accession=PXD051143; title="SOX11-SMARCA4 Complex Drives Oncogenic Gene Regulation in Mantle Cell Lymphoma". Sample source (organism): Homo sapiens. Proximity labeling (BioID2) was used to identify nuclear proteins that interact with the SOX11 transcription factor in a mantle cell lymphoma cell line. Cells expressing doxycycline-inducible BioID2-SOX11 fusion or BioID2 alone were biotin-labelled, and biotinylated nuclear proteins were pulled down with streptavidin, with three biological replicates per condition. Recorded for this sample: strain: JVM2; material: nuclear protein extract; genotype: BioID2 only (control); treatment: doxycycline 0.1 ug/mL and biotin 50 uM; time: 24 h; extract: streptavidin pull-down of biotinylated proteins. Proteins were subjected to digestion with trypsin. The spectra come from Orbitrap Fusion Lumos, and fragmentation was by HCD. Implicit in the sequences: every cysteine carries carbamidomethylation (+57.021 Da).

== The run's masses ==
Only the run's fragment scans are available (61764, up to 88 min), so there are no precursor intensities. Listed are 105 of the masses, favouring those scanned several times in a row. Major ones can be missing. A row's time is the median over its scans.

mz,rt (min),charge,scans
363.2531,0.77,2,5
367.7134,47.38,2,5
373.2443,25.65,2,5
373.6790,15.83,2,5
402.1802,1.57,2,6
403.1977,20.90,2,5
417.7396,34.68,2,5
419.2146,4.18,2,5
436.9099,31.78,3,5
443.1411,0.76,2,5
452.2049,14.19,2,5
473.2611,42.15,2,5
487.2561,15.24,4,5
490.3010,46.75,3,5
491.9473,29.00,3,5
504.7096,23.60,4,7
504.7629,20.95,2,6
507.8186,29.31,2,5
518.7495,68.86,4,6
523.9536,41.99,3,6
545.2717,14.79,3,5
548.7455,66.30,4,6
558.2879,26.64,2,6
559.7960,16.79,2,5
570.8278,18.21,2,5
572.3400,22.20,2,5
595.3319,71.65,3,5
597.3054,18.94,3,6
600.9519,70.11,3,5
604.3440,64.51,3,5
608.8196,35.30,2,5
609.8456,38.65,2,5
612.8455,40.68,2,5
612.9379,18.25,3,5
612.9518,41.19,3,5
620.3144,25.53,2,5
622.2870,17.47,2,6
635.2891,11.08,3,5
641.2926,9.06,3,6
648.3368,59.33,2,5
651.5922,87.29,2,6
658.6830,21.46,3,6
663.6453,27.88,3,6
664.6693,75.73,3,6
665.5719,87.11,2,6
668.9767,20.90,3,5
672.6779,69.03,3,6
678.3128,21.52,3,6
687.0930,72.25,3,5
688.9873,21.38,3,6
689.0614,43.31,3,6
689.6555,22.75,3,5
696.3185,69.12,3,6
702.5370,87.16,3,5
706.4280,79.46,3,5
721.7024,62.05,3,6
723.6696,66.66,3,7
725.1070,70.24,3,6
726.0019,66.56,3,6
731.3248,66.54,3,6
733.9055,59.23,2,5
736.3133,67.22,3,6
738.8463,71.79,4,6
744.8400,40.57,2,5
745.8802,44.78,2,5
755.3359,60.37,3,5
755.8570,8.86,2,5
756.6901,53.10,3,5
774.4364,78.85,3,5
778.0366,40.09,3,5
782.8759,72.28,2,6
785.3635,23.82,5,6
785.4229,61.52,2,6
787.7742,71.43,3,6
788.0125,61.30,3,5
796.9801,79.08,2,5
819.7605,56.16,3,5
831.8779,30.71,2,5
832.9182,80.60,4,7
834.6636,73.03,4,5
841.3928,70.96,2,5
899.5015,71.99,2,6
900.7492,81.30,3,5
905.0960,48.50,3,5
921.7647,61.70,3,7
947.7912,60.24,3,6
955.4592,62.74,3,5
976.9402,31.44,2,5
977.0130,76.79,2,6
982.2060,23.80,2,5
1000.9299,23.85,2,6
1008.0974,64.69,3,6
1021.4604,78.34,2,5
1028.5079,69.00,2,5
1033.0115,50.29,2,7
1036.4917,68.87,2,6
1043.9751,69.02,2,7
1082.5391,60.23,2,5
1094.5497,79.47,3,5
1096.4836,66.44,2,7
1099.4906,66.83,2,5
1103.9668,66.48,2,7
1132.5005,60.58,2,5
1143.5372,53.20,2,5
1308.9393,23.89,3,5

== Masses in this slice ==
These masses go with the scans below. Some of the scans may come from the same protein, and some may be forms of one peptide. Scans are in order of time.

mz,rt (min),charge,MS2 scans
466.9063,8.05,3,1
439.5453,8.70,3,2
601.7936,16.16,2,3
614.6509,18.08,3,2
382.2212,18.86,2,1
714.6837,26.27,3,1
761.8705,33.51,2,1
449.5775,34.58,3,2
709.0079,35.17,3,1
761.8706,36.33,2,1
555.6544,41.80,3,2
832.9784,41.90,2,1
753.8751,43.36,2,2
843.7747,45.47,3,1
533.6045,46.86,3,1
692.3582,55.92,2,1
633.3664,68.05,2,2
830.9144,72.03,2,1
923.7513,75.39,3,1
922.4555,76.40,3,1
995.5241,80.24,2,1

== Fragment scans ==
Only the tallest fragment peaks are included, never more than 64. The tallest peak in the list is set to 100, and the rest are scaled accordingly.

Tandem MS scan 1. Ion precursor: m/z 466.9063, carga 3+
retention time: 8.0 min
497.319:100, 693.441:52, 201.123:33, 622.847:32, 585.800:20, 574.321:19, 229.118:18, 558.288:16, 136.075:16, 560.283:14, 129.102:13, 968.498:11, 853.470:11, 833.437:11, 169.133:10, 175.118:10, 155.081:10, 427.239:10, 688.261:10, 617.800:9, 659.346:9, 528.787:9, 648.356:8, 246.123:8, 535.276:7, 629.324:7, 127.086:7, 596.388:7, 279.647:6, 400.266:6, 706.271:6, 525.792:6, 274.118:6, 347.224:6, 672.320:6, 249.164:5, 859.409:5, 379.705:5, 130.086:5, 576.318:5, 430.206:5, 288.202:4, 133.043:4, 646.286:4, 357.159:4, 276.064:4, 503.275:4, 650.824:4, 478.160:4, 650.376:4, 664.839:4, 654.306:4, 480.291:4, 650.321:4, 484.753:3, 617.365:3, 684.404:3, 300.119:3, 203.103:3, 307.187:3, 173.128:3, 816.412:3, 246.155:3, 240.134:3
What it could be:
  VETTDCPVPPKR (almost certain, 99%)
Fragment assignments:
133.043: imm(C(cam))
175.118: y(1)
201.123: a(2)
203.103: internal TT
229.118: b(2)
249.164: y(4)^2+
276.064: internal DC
347.224: y(6)^2+
357.159: internal CPV
400.266: y(3)
427.239: y(7)^2+
478.160: internal TTDC
480.291: y(4)-NH3
484.753: y(8)^2+
497.319: y(4)
535.276: y(9)^2+
585.800: y(10)^2+
596.388: y(5)
650.321: y(11)^2+
650.824: y(11)^2+ iso1
688.261: b(6)-H2O
693.441: y(6)
706.271: b(6)
853.470: y(7)
968.498: y(8)

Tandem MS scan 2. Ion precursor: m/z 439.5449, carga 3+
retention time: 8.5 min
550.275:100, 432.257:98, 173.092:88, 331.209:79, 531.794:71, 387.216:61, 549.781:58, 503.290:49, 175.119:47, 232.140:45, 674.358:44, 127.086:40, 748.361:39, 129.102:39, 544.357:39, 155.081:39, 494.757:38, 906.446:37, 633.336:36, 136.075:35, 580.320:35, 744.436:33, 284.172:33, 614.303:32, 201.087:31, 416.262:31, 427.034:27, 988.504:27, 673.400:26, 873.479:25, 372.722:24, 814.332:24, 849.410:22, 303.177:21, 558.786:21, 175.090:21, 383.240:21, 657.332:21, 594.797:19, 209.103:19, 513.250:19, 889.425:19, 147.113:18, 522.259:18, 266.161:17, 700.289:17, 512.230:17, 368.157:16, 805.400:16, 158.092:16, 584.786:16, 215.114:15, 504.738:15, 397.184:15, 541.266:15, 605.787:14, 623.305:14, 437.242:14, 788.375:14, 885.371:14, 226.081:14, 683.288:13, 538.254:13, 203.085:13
What it could be:
  MAAHTMGNATVGR (almost certain, 99%)
Fragment assignments:
158.092: y(1)-NH3
175.090: a(2)
175.119: y(1)
203.085: b(2)
215.114: y(2)-NH3
232.140: y(2)
331.209: y(3)
432.257: y(4)
503.290: y(5)
512.230: b(5)
513.250: y(10)-H2O^2+
522.259: y(10)^2+
584.786: y(12)-NH3^2+
657.332: y(7)-NH3
674.358: y(7)
700.289: b(7)
788.375: y(8)-NH3
805.400: y(8)
814.332: b(8)
885.371: b(9)
889.425: y(9)-NH3
906.446: y(9)
Probable second peptide in the scan: AEQDEAEKLQR [z=3] - b(2) 201.087, y(2) 303.177, y(3) 416.262, y(4) 544.357, y(5) 673.400, y(6) 744.436, y(7) 873.479, y(8) 988.504

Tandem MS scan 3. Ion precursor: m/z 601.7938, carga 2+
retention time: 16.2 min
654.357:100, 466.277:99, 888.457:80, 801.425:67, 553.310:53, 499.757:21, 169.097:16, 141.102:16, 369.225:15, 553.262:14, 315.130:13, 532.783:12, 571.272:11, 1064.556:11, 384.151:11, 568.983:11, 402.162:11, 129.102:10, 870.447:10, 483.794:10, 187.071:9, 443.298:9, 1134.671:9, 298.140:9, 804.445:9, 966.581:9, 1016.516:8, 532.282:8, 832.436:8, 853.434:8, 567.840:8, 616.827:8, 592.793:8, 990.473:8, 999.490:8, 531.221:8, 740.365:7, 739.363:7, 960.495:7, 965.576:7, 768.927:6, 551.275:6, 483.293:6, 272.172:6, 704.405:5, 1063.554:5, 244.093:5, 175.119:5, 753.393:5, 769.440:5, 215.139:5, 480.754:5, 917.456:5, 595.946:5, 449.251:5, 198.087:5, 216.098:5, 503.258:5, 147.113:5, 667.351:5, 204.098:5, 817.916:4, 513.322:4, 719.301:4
What it could be:
  ADQSFTSPPPR (almost certain, 99%)
Fragment assignments:
175.119: y(1)
187.071: b(2)
198.087: internal QS-H2O
216.098: internal QS
244.093: internal DQ
272.172: y(2)
315.130: b(3)
369.225: y(3)
384.151: b(4)-H2O
402.162: b(4)
449.251: y(4)-NH3
466.277: y(4)
499.757: y(9)-H2O^2+
531.221: b(5)-H2O
553.310: y(5)
592.793: prec-H2O^2+
654.357: y(6)
719.301: b(7)-H2O
801.425: y(7)
870.447: y(8)-H2O
888.457: y(8)
999.490: y(9)-NH3
1016.516: y(9)

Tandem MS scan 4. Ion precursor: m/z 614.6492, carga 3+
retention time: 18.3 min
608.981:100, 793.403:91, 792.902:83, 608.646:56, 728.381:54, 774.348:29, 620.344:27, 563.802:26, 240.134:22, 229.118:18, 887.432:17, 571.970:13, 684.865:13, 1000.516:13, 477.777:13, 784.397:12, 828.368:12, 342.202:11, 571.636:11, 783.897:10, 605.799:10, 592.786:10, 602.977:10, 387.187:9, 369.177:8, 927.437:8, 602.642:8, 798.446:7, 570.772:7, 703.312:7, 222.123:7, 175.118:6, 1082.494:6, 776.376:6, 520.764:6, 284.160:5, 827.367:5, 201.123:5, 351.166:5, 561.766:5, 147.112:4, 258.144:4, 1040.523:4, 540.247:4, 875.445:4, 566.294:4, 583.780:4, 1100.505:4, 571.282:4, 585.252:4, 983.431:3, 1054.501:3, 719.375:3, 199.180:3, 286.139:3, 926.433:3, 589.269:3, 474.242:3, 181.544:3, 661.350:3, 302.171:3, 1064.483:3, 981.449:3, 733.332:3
What it could be:
  EKESELGDRPLQVGER (almost certain, 99%)
Fragment assignments:
175.118: y(1)
240.134: b(2)-H2O
258.144: b(2)
286.139: internal LGD
369.177: b(3)-H2O
387.187: b(3)
477.777: y(8)^2+
563.802: y(10)^2+
571.282: b(10)^2+
571.636: y(15)^3+
571.970: y(15)^3+ iso1
585.252: b(5)-H2O
608.646: prec-H2O^3+
608.981: prec-H2O^3+ iso1
620.344: y(11)^2+
684.865: y(12)^2+
719.375: y(13)-H2O^2+
728.381: y(13)^2+
783.897: y(14)-H2O^2+
784.397: y(14)-H2O^2+ iso1
792.902: y(14)^2+
793.403: y(14)^2+ iso1
798.446: y(7)

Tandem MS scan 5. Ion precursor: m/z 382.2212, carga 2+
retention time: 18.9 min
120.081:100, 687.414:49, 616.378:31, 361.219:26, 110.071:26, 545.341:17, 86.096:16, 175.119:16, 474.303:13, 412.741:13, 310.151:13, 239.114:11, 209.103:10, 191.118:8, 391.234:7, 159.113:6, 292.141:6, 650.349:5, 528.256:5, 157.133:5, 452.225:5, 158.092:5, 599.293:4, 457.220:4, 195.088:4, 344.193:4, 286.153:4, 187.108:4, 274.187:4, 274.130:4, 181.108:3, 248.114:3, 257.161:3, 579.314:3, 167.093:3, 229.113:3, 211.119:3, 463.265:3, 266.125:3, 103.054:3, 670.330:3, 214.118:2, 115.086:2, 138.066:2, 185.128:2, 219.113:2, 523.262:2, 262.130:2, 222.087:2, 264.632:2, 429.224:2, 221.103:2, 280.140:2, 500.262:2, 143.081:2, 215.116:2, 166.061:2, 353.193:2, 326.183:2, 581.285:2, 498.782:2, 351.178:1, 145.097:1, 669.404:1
What it could be:
  LASTPFK (more likely than not, 80%)
  something else (less likely, 20%)
Fragment assignments:
86.096: imm(L/I)
120.081: imm(F)
157.133: a(2)
185.128: b(2)
391.234: y(3)
579.314: y(5)
650.349: y(6)
Probable second peptide in the scan: FATHAAALSVR [z=3] - y(1) 175.119, b(2) 219.113, y(2) 274.187, y(3) 361.219, b(4) 457.220, y(4) 474.303, b(5) 528.256, y(5) 545.341, b(6) 599.293, y(6) 616.378, b(7) 670.330, y(7) 687.414

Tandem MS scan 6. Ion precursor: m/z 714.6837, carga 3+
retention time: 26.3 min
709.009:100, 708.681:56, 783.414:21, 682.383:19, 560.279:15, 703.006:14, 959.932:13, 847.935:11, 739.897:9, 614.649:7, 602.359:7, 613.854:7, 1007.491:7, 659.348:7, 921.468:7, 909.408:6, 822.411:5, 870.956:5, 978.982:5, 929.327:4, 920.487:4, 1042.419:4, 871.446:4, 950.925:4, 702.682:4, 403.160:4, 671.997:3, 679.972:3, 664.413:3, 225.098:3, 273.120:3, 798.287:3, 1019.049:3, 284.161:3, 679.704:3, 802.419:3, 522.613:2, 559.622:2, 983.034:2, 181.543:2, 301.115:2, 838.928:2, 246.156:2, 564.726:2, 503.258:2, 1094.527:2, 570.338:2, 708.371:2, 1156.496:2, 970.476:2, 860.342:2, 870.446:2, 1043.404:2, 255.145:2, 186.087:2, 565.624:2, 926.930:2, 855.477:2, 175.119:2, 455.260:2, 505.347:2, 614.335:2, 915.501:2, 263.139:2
What it could be:
  QGDFESDHSGYVRPVPVPR (almost certain, 99%)
Fragment assignments:
175.119: y(1)
186.087: b(2)
225.098: internal HS
255.145: y(2)-NH3
263.139: internal YV
273.120: a(3)
301.115: b(3)
570.338: y(10)^2+
613.854: y(11)^2+
614.649: y(16)^3+
664.413: y(6)
671.997: y(18)^3+
682.383: y(12)^2+
708.681: prec-H2O^3+
709.009: prec-NH3^3+
739.897: y(13)^2+
783.414: y(14)^2+
838.928: y(15)-H2O^2+
847.935: y(15)^2+
921.468: y(16)^2+
926.930: b(17)-H2O^2+
970.476: y(17)-NH3^2+
978.982: y(17)^2+
1007.491: y(18)^2+

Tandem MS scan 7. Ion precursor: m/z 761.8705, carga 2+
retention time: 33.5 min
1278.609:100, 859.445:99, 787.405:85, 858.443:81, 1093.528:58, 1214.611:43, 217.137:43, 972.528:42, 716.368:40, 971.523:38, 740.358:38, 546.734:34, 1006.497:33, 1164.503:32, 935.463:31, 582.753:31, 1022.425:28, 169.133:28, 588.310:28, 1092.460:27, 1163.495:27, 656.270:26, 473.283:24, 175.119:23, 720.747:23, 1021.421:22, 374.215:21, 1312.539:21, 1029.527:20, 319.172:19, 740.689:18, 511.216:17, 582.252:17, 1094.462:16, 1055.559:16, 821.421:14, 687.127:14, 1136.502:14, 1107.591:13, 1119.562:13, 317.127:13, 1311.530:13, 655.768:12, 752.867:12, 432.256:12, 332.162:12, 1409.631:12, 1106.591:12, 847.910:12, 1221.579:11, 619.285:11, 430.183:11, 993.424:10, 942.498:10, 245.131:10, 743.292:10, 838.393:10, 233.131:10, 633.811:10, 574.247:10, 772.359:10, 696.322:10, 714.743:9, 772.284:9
What it could be:
  IMGGASANEM[Oxidation]LLSGR (almost certain, 99%)
Fragment assignments:
175.119: y(1)
217.137: a(2)
245.131: b(2)
317.127: internal MGGA
319.172: y(3)
432.256: y(4)
696.322: y(14)-H2O^2+
752.867: prec-H2O^2+
821.421: y(7)
935.463: y(8)
942.498: y(9)-CH4SO
1006.497: y(9)
1029.527: y(10)-CH4SO
1093.528: y(10)
1214.611: y(13)-CH4SO
1221.579: y(12)
1278.609: y(13)
Probable second peptide in the scan: ADRDESSPYAAM[Oxidation]LAAQDVAQR [z=3] - y(3) 374.215, y(4) 473.283, y(5) 588.310, y(6) 716.368, y(7) 787.405, y(8) 858.443, y(9) 971.523, b(9) 1021.421, b(10) 1092.460, b(11) 1163.495

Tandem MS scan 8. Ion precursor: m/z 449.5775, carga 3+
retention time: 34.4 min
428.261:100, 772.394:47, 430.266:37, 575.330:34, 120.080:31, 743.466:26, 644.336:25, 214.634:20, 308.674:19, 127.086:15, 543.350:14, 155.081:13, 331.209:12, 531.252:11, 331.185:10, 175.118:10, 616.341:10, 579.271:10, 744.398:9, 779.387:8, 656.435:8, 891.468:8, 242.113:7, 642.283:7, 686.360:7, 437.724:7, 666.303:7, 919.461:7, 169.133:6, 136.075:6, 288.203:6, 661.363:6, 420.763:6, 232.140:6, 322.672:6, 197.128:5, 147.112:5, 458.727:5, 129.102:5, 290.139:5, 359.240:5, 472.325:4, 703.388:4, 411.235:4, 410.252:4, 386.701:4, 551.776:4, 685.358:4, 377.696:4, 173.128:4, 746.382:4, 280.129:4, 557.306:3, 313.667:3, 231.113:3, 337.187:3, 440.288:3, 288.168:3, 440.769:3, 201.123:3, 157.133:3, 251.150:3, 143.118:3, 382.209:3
What it could be: unassigned

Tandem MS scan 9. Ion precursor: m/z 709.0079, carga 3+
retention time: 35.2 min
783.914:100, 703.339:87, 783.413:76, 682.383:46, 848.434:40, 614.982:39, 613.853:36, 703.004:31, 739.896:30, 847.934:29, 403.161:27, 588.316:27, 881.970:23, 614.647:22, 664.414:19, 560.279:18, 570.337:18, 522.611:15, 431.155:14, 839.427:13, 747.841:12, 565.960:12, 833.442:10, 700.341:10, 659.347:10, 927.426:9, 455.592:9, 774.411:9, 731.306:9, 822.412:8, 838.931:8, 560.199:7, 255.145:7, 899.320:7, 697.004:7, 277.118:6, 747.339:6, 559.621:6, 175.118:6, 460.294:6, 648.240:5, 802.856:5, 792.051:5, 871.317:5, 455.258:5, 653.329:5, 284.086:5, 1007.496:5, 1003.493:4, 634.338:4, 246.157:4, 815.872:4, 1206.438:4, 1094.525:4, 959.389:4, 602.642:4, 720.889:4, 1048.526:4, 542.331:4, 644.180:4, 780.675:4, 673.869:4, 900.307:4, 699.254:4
Compared with scan 6, the neutral mass is about 17.03 Da lighter. Shared peaks include scan 6's y(10)^2+, y(11)^2+, y(12)^2+, y(13)^2+, y(14)^2+, y(15)^2+, y(16)^3+ and y(18)^2+. Moved by the same mass: that scan's b(3) to 284.086.
What it could be:
  [Gln->pyro-Glu]-QGDFESDHSGYVRPVPVPR (almost certain, 99%)
Fragment assignments:
175.118: y(1)
255.145: y(2)-NH3
277.118: internal FE
284.086: b(3)
403.161: a(4)
431.155: b(4)
460.294: y(8)^2+
560.199: b(5)
570.337: y(10)^2+
613.853: y(11)^2+
614.647: y(16)^3+
614.982: y(16)^3+ iso1
664.414: y(6)
673.869: y(12)-NH3^2+
682.383: y(12)^2+
703.004: prec-H2O^3+
703.339: prec-NH3^3+
731.306: b(13)^2+
739.896: y(13)^2+
774.411: y(14)-H2O^2+
783.413: y(14)^2+
783.914: y(14)^2+ iso1
838.931: y(15)-H2O^2+
839.427: y(15)-NH3^2+
847.934: y(15)^2+
848.434: y(15)^2+ iso1
871.317: a(8)
899.320: b(8)
927.426: b(17)^2+
1007.496: y(18)^2+
1206.438: b(11)

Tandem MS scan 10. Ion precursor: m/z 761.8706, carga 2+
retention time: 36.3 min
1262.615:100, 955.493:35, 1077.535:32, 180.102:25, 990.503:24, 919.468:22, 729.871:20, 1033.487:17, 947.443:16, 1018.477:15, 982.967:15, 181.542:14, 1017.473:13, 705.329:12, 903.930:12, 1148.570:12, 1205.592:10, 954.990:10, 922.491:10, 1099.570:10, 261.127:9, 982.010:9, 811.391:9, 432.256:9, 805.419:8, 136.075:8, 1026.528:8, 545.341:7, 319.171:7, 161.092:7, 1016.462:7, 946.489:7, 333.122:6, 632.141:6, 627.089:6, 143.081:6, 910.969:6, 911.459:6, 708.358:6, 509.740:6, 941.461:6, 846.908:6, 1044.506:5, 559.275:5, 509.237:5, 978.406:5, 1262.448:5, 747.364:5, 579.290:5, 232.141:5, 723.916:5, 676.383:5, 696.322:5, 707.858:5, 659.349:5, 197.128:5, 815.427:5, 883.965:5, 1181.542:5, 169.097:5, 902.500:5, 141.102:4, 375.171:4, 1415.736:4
What it could be:
  IM[Oxidation]GGASANEMLLSGR (almost certain, 99%)
Fragment assignments:
197.128: b(2)-CH4SO
232.141: y(2)
261.127: b(2)
319.171: y(3)
333.122: internal M[Oxidation]GGA
375.171: b(4)
432.256: y(4)
545.341: y(5)
659.349: y(6)-NH3
676.383: y(6)
696.322: y(14)-H2O^2+
705.329: y(14)^2+
729.871: prec-CH4SO^2+
805.419: y(7)
919.468: y(8)
978.406: b(10)
990.503: y(9)
1077.535: y(10)
1148.570: y(11)
1205.592: y(12)
1262.615: y(13)

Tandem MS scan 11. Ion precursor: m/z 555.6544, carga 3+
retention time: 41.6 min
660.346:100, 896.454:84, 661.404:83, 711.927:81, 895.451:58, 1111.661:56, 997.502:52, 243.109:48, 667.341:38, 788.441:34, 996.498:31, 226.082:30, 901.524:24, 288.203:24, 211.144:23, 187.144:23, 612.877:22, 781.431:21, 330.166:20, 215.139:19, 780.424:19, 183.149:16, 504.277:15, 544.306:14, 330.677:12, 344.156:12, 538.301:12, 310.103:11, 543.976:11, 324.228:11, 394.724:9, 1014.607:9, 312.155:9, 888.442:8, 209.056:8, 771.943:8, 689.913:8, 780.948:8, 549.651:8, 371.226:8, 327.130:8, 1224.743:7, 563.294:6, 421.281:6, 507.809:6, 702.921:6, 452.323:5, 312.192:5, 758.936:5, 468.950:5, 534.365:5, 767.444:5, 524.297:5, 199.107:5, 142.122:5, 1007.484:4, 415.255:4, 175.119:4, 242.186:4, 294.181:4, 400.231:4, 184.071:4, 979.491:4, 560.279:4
What it could be:
  NQTPLPLIKPYAGPR (almost certain, 99%)
Fragment assignments:
175.119: y(1)
183.149: internal PL-CO
199.107: internal TP
211.144: internal PL
226.082: b(2)-NH3
242.186: internal IK
243.109: b(2)
294.181: internal TPL-H2O
312.192: internal TPL
324.228: internal LPL
327.130: b(3)-NH3
330.677: y(6)^2+
344.156: b(3)
394.724: y(7)^2+
400.231: y(4)
421.281: internal PLPL
452.323: internal PLIK
507.809: y(9)^2+
534.365: internal PLPLI
549.651: prec-H2O^3+
563.294: y(5)
612.877: y(11)^2+
660.346: y(6)
661.404: y(12)^2+
702.921: y(13)-H2O^2+
711.927: y(13)^2+
767.444: y(14)-NH3^2+
788.441: y(7)
901.524: y(8)
1014.607: y(9)
1111.661: y(10)
1224.743: y(11)
Probable second peptide in the scan: ITDLYTDLR [z=2] - b(2) 215.139, y(2) 288.203, b(3) 330.166, y(4) 504.277, y(5) 667.341, y(6) 780.424, y(7) 895.451, y(8) 996.498

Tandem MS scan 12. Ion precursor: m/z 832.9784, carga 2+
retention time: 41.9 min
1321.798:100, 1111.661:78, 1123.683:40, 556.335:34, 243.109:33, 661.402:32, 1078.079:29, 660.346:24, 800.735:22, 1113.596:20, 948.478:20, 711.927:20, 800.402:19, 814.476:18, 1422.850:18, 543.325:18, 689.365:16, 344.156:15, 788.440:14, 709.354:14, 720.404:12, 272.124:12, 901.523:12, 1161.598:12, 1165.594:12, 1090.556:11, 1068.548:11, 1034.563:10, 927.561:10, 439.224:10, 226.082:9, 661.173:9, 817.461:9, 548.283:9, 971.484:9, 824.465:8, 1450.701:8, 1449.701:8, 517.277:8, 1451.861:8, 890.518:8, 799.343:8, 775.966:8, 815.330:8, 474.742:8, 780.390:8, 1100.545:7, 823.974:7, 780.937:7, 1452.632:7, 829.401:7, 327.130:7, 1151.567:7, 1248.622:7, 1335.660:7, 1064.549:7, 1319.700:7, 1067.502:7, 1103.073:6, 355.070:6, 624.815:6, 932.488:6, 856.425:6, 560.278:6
Same neutral mass as scan 11, at another charge and at about the same time. Shared peaks include scan 11's b(2), b(3), y(6), y(7), y(8), y(10), y(12)^2+ and y(13)^2+.
What it could be:
  NQTPLPLIKPYAGPR (almost certain, 99%)
Fragment assignments:
226.082: b(2)-NH3
243.109: b(2)
327.130: b(3)-NH3
344.156: b(3)
543.325: b(10)-NH3^2+
556.335: y(10)^2+
660.346: y(6)
661.402: y(12)^2+
711.927: y(13)^2+
788.440: y(7)
823.974: prec-H2O^2+
824.465: prec-NH3^2+
901.523: y(8)
1111.661: y(10)
1321.798: y(12)
1422.850: y(13)

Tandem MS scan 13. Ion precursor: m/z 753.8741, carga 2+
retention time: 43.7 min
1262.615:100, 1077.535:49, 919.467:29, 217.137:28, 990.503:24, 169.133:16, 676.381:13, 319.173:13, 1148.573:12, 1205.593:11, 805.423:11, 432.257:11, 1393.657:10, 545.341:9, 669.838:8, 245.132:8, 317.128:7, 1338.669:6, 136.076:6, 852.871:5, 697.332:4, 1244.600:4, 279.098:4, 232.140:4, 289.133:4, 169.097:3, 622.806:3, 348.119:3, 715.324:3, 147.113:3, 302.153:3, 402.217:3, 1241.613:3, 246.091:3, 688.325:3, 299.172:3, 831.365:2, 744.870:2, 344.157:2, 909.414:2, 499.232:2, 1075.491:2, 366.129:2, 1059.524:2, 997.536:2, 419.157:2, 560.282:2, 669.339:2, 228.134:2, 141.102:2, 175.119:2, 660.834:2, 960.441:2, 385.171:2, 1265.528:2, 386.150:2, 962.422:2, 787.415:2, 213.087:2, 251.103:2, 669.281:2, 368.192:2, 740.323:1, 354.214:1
Against scan 7, the neutral mass is about 15.99 Da lighter. Shared peaks include that scan's b(2), y(1), y(3) and y(4). Shifted by that mass: scan 7's y(7) to 805.423, y(8) to 919.467, y(9) to 990.503, y(10) to 1077.535, y(12) to 1205.593.
What it could be:
  IMGGASANEMLLSGR (almost certain, 99%)
Fragment assignments:
175.119: y(1)
217.137: a(2)
232.140: y(2)
245.132: b(2)
246.091: internal MGG
302.153: b(3)
317.128: internal MGGA
319.173: y(3)
344.157: internal ASAN
432.257: y(4)
499.232: b(6)-H2O
545.341: y(5)
622.806: y(13)-H2O^2+
676.381: y(6)
688.325: y(14)-H2O^2+
697.332: y(14)^2+
744.870: prec-H2O^2+
787.415: y(7)-H2O
805.423: y(7)
831.365: b(9)
919.467: y(8)
990.503: y(9)
1059.524: y(10)-H2O
1075.491: b(11)
1077.535: y(10)
1148.573: y(11)
1205.593: y(12)
1244.600: y(13)-H2O
1262.615: y(13)
1393.657: y(14)

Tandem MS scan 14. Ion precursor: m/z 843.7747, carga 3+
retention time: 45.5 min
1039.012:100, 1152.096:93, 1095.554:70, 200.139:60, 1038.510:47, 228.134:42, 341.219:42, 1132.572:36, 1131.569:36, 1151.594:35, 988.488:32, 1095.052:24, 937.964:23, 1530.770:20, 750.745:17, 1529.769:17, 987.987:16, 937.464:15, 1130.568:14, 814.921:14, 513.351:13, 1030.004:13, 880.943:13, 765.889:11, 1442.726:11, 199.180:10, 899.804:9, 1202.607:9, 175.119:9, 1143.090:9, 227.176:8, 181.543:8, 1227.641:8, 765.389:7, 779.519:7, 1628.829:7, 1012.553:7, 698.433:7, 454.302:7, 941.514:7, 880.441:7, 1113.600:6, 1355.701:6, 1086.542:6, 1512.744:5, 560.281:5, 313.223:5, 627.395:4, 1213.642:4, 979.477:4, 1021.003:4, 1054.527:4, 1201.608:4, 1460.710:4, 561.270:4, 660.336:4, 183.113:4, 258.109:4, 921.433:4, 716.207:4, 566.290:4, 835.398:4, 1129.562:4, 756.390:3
What it could be:
  NILITTNMVSSQNTANEANPLKR (almost certain, 99%)
Fragment assignments:
175.119: y(1)
199.180: internal IL-CO
200.139: a(2)
227.176: internal IL
228.134: b(2)
313.223: a(3)
341.219: b(3)
454.302: b(4)
513.351: y(4)
627.395: y(5)
698.433: y(6)
765.389: y(14)^2+
765.889: y(14)^2+ iso1
814.921: y(15)^2+
880.441: y(16)^2+
880.943: y(16)^2+ iso1
937.464: y(17)^2+
937.964: y(17)^2+ iso1
941.514: y(8)
979.477: y(18)-NH3^2+
987.987: y(18)^2+
988.488: y(18)^2+ iso1
1012.553: y(9)
1030.004: y(19)-NH3^2+
1038.510: y(19)^2+
1039.012: y(19)^2+ iso1
1086.542: y(20)-NH3^2+
1095.052: y(20)^2+
1113.600: y(10)
1143.090: y(21)-NH3^2+
1151.594: y(21)^2+
1152.096: y(21)^2+ iso1
1227.641: y(11)
1355.701: y(12)
1442.726: y(13)
1512.744: y(14)-NH3
1529.769: y(14)
1530.770: y(14) iso1
1628.829: y(15)

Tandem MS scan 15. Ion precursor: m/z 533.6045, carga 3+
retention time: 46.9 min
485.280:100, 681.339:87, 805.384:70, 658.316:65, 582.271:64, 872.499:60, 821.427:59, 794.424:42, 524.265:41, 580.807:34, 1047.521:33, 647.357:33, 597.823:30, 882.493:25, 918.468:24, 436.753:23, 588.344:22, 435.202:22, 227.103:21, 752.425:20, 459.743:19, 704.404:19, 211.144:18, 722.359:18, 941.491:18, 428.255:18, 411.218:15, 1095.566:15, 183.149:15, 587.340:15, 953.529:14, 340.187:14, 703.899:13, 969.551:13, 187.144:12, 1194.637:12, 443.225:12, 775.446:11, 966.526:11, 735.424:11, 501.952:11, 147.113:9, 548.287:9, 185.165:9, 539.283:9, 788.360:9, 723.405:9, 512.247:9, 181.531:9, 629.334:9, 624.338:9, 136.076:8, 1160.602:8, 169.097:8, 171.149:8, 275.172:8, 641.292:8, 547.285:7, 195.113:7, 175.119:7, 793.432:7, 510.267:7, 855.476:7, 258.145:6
What it could be:
  KGDAASQFLVFCQK (almost certain, 99%)
Fragment assignments:
147.113: y(1)
169.097: b(2)-NH3
258.145: y(2)-NH3
275.172: y(2)
435.202: y(3)
443.225: b(5)
512.247: b(6)-H2O
582.271: y(4)
641.292: b(7)-NH3
658.316: b(7)
681.339: y(5)
788.360: b(8)-NH3
794.424: y(6)
805.384: b(8)
918.468: b(9)
941.491: y(7)

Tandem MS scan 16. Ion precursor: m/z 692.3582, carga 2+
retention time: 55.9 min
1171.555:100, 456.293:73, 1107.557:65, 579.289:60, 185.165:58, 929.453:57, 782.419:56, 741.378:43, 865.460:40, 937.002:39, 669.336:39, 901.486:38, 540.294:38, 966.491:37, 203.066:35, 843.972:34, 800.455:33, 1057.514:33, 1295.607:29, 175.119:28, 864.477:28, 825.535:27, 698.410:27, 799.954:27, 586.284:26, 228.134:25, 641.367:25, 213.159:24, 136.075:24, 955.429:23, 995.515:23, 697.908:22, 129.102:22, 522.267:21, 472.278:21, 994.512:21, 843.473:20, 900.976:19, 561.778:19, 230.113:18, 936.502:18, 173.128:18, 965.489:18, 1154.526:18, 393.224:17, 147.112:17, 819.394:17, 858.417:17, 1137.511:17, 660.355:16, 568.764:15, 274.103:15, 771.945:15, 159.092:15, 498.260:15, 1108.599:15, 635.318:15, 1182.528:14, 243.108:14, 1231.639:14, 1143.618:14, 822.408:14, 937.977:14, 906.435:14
What it could be:
  VINQM[Oxidation]LEFAFR (almost certain, 99%)
Fragment assignments:
175.119: y(1)
185.165: a(2)
213.159: b(2)
393.224: y(3)
540.294: y(4)
586.284: y(9)^2+
660.355: prec-CH4SO^2+
669.336: y(5)
782.419: y(6)
865.460: y(7)-CH4SO
929.453: y(7)
1057.514: y(8)
1107.557: y(9)-CH4SO
1154.526: y(9)-NH3
1171.555: y(9)

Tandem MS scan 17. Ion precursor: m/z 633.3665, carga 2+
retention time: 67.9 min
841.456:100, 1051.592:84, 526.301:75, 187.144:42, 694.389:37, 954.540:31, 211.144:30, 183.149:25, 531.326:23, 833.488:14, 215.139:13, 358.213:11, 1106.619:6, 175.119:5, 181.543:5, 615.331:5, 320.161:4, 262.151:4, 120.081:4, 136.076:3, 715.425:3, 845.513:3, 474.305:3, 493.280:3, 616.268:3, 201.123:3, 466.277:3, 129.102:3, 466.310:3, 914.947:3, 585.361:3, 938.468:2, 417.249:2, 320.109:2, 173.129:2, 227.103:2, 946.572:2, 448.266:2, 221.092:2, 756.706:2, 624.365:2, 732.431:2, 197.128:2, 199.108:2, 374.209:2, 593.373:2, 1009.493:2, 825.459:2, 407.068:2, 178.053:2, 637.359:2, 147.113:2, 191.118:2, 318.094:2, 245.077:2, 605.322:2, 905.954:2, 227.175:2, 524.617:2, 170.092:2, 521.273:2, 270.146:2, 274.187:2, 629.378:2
What it could be:
  TLPLFYGSIVR (almost certain, 99%)
Fragment assignments:
120.081: imm(F)
136.076: imm(Y)
173.129: internal SI-CO
175.119: y(1)
183.149: internal LP-CO
187.144: a(2)
197.128: b(2)-H2O
201.123: internal SI
211.144: internal LP
215.139: b(2)
221.092: internal YG
274.187: y(2)
358.213: internal PLF
474.305: y(4)
521.273: internal PLFY
526.301: y(9)^2+
531.326: y(5)
624.365: prec-H2O^2+
694.389: y(6)
841.456: y(7)
954.540: y(8)
1051.592: y(9)

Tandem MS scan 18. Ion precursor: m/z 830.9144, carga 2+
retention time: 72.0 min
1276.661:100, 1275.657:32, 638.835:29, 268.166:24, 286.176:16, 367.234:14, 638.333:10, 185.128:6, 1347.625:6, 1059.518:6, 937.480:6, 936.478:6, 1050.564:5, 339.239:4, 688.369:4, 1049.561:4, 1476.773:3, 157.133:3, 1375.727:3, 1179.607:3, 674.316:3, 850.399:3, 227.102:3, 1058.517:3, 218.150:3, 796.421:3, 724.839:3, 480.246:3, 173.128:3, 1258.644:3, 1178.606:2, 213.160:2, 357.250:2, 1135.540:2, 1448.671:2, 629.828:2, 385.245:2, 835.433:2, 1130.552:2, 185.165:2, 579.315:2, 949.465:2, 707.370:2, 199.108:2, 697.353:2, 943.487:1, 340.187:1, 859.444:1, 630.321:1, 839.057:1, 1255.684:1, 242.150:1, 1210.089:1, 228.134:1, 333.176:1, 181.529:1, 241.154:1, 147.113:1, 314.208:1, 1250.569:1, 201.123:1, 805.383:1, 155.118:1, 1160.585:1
What it could be:
  IVTPDWVLDCVSEK (highly likely, 90%)
Fragment assignments:
147.113: y(1)
185.165: a(2)
213.160: b(2)
314.208: b(3)
674.316: y(11)^2+
724.839: y(12)^2+
850.399: y(7)
949.465: y(8)
1135.540: y(9)
1250.569: y(10)
1347.625: y(11)
1448.671: y(12)
Probable second peptide in the scan: ALTVPELTQQVFDAK [z=2] - b(2) 185.128, y(2) 218.150, b(3) 286.176, y(3) 333.176, b(4) 385.245, y(4) 480.246, y(5) 579.315, y(6) 707.370, y(7) 835.433, y(8) 936.478, y(9) 1049.561, y(10) 1178.606, y(11) 1275.657

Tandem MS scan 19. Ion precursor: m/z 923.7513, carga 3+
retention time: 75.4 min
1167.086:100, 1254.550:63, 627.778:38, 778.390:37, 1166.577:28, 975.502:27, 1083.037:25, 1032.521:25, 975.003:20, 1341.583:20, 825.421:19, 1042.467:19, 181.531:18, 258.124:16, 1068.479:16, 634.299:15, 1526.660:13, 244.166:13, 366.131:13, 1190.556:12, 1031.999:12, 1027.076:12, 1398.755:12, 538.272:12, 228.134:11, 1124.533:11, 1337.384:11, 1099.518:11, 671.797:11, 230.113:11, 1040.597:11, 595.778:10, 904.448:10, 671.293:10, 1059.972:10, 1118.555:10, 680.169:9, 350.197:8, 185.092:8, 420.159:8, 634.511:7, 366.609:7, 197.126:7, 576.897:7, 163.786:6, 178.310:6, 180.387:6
What it could be:
  AWFQTPYTTFGQSPDGCSTVM[Oxidation]FPK (highly likely, 90%)
Fragment assignments:
244.166: y(2)
258.124: b(2)
538.272: y(4)
595.778: y(11)-CH4SO^2+
627.778: y(11)^2+
634.299: b(5)
671.293: y(12)^2+
671.797: y(12)^2+ iso1
825.421: y(7)
1042.467: y(9)
1068.479: y(19)^2+
1190.556: y(11)-CH4SO
1254.550: y(11)
1341.583: y(12)
1526.660: y(14)

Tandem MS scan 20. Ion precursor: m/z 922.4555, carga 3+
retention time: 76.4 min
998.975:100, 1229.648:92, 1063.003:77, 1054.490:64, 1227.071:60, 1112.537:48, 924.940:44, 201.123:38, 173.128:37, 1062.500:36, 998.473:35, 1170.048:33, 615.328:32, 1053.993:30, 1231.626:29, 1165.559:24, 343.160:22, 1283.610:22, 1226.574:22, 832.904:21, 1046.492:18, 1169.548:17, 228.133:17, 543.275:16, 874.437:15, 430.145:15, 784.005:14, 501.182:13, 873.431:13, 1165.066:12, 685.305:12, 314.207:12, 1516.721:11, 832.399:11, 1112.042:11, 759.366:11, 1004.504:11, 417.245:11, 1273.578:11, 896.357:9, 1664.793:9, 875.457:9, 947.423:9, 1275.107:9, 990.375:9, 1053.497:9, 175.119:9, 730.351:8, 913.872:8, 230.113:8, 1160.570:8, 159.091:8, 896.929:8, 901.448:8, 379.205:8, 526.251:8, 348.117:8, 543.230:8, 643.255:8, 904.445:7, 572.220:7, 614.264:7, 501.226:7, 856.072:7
What it could be:
  SLLNDVQFGQFGDDPKEEVMVLER (almost certain, 99%)
Fragment assignments:
173.128: a(2)
175.119: y(1)
201.123: b(2)
228.133: internal LN
314.207: b(3)
343.160: internal LND
417.245: y(3)
526.251: b(5)-NH3
543.275: b(5)
615.328: y(10)^2+
730.351: y(12)^2+
832.399: y(14)^2+
832.904: y(14)^2+ iso1
875.457: y(7)
924.940: y(16)^2+
998.473: y(17)^2+
1004.504: y(8)
1053.497: y(18)-H2O^2+
1053.993: y(18)-NH3^2+
1054.490: y(18)-NH3^2+ iso1
1062.500: y(18)^2+
1063.003: y(18)^2+ iso1
1112.042: y(19)^2+
1169.548: y(20)^2+
1170.048: y(20)^2+ iso1
1226.574: y(21)^2+
1227.071: y(21)^2+ iso1
1229.648: y(10)
1516.721: y(13)

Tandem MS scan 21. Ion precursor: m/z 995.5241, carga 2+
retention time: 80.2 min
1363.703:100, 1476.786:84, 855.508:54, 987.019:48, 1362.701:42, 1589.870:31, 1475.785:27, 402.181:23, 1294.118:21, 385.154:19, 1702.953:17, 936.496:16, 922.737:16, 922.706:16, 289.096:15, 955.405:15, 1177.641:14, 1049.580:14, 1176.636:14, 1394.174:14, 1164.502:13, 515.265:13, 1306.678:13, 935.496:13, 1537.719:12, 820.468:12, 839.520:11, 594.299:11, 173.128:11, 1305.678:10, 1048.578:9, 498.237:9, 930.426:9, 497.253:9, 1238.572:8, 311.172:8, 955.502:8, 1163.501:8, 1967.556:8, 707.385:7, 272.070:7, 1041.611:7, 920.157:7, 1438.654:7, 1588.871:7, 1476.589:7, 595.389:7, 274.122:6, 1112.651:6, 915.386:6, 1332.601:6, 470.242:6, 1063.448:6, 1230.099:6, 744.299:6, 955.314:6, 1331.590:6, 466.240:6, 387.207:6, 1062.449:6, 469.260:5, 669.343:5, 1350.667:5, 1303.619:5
What it could be:
  QCLILGEQIDLLQQYR (almost certain, 99%)
Fragment assignments:
272.070: b(2)-NH3
289.096: b(2)
385.154: b(3)-NH3
387.207: internal CLI
402.181: b(3)
466.240: y(3)
497.253: b(4)-H2O
498.237: b(4)-NH3
515.265: b(4)
594.299: y(4)
707.385: y(5)
820.468: y(6)
935.496: y(7)
987.019: prec-NH3^2+
1048.578: y(8)
1176.636: y(9)
1177.641: y(9) iso1
1305.678: y(10)
1306.678: y(10) iso1
1362.701: y(11)
1475.785: y(12)
1588.871: y(13)

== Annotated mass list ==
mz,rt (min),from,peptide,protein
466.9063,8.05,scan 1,VETTDCPVPPKR,SMCHD1
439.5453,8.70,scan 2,MAAHTMGNATVGR,TMPO
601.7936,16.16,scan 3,ADQSFTSPPPR,TAF9B (or a close relative)
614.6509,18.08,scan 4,EKESELGDRPLQVGER,SMCHD1
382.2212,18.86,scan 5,LASTPFK (uncertain),"TMPO, if the peptide is right"
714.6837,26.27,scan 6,QGDFESDHSGYVRPVPVPR,SMCHD1
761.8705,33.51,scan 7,IMGGASANEM[Oxidation]LLSGR,CDYL
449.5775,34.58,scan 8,unknown,-
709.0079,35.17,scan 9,[Gln->pyro-Glu]-QGDFESDHSGYVRPVPVPR,SMCHD1
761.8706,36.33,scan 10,IM[Oxidation]GGASANEMLLSGR,CDYL
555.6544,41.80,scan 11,NQTPLPLIKPYAGPR,TAF9B
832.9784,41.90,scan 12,NQTPLPLIKPYAGPR,TAF9B
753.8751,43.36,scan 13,IMGGASANEMLLSGR,CDYL
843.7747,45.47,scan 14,NILITTNMVSSQNTANEANPLKR,TAF9B
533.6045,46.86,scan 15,KGDAASQFLVFCQK,NSD2
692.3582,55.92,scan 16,VINQM[Oxidation]LEFAFR,TAF9B (or a close relative)
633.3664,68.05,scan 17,TLPLFYGSIVR,SMCHD1
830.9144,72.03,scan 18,IVTPDWVLDCVSEK,PAXIP1
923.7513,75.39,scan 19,AWFQTPYTTFGQSPDGCSTVM[Oxidation]FPK,CDYL
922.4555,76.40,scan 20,SLLNDVQFGQFGDDPKEEVMVLER,CCNK
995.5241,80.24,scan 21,QCLILGEQIDLLQQYR,SMCHD1

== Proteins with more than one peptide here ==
- Scans 1, 4, 6, 9, 17 and 21: 5 peptides of Structural maintenance of chromosomes flexible hinge domain-containing protein 1 (SMCHD1, A6NHR9). These scans cover residues 35-50, 208-226, 620-630, 1898-1913 and 1977-1988 of its 2005 residues.
- Scans 3, 11, 12, 14 and 16: 4 peptides of Transcription initiation factor TFIID subunit 9B (TAF9B, Q9HBM6). These scans cover residues 35-45, 79-89, 100-114 and 218-240 of its 251 residues. 2 of the peptides could also come from a close relative.
- Scans 7, 10, 13 and 19: 2 peptides of Chromodomain Y-like protein (CDYL, Q9Y232). These scans cover residues 469-507 of its 598 residues.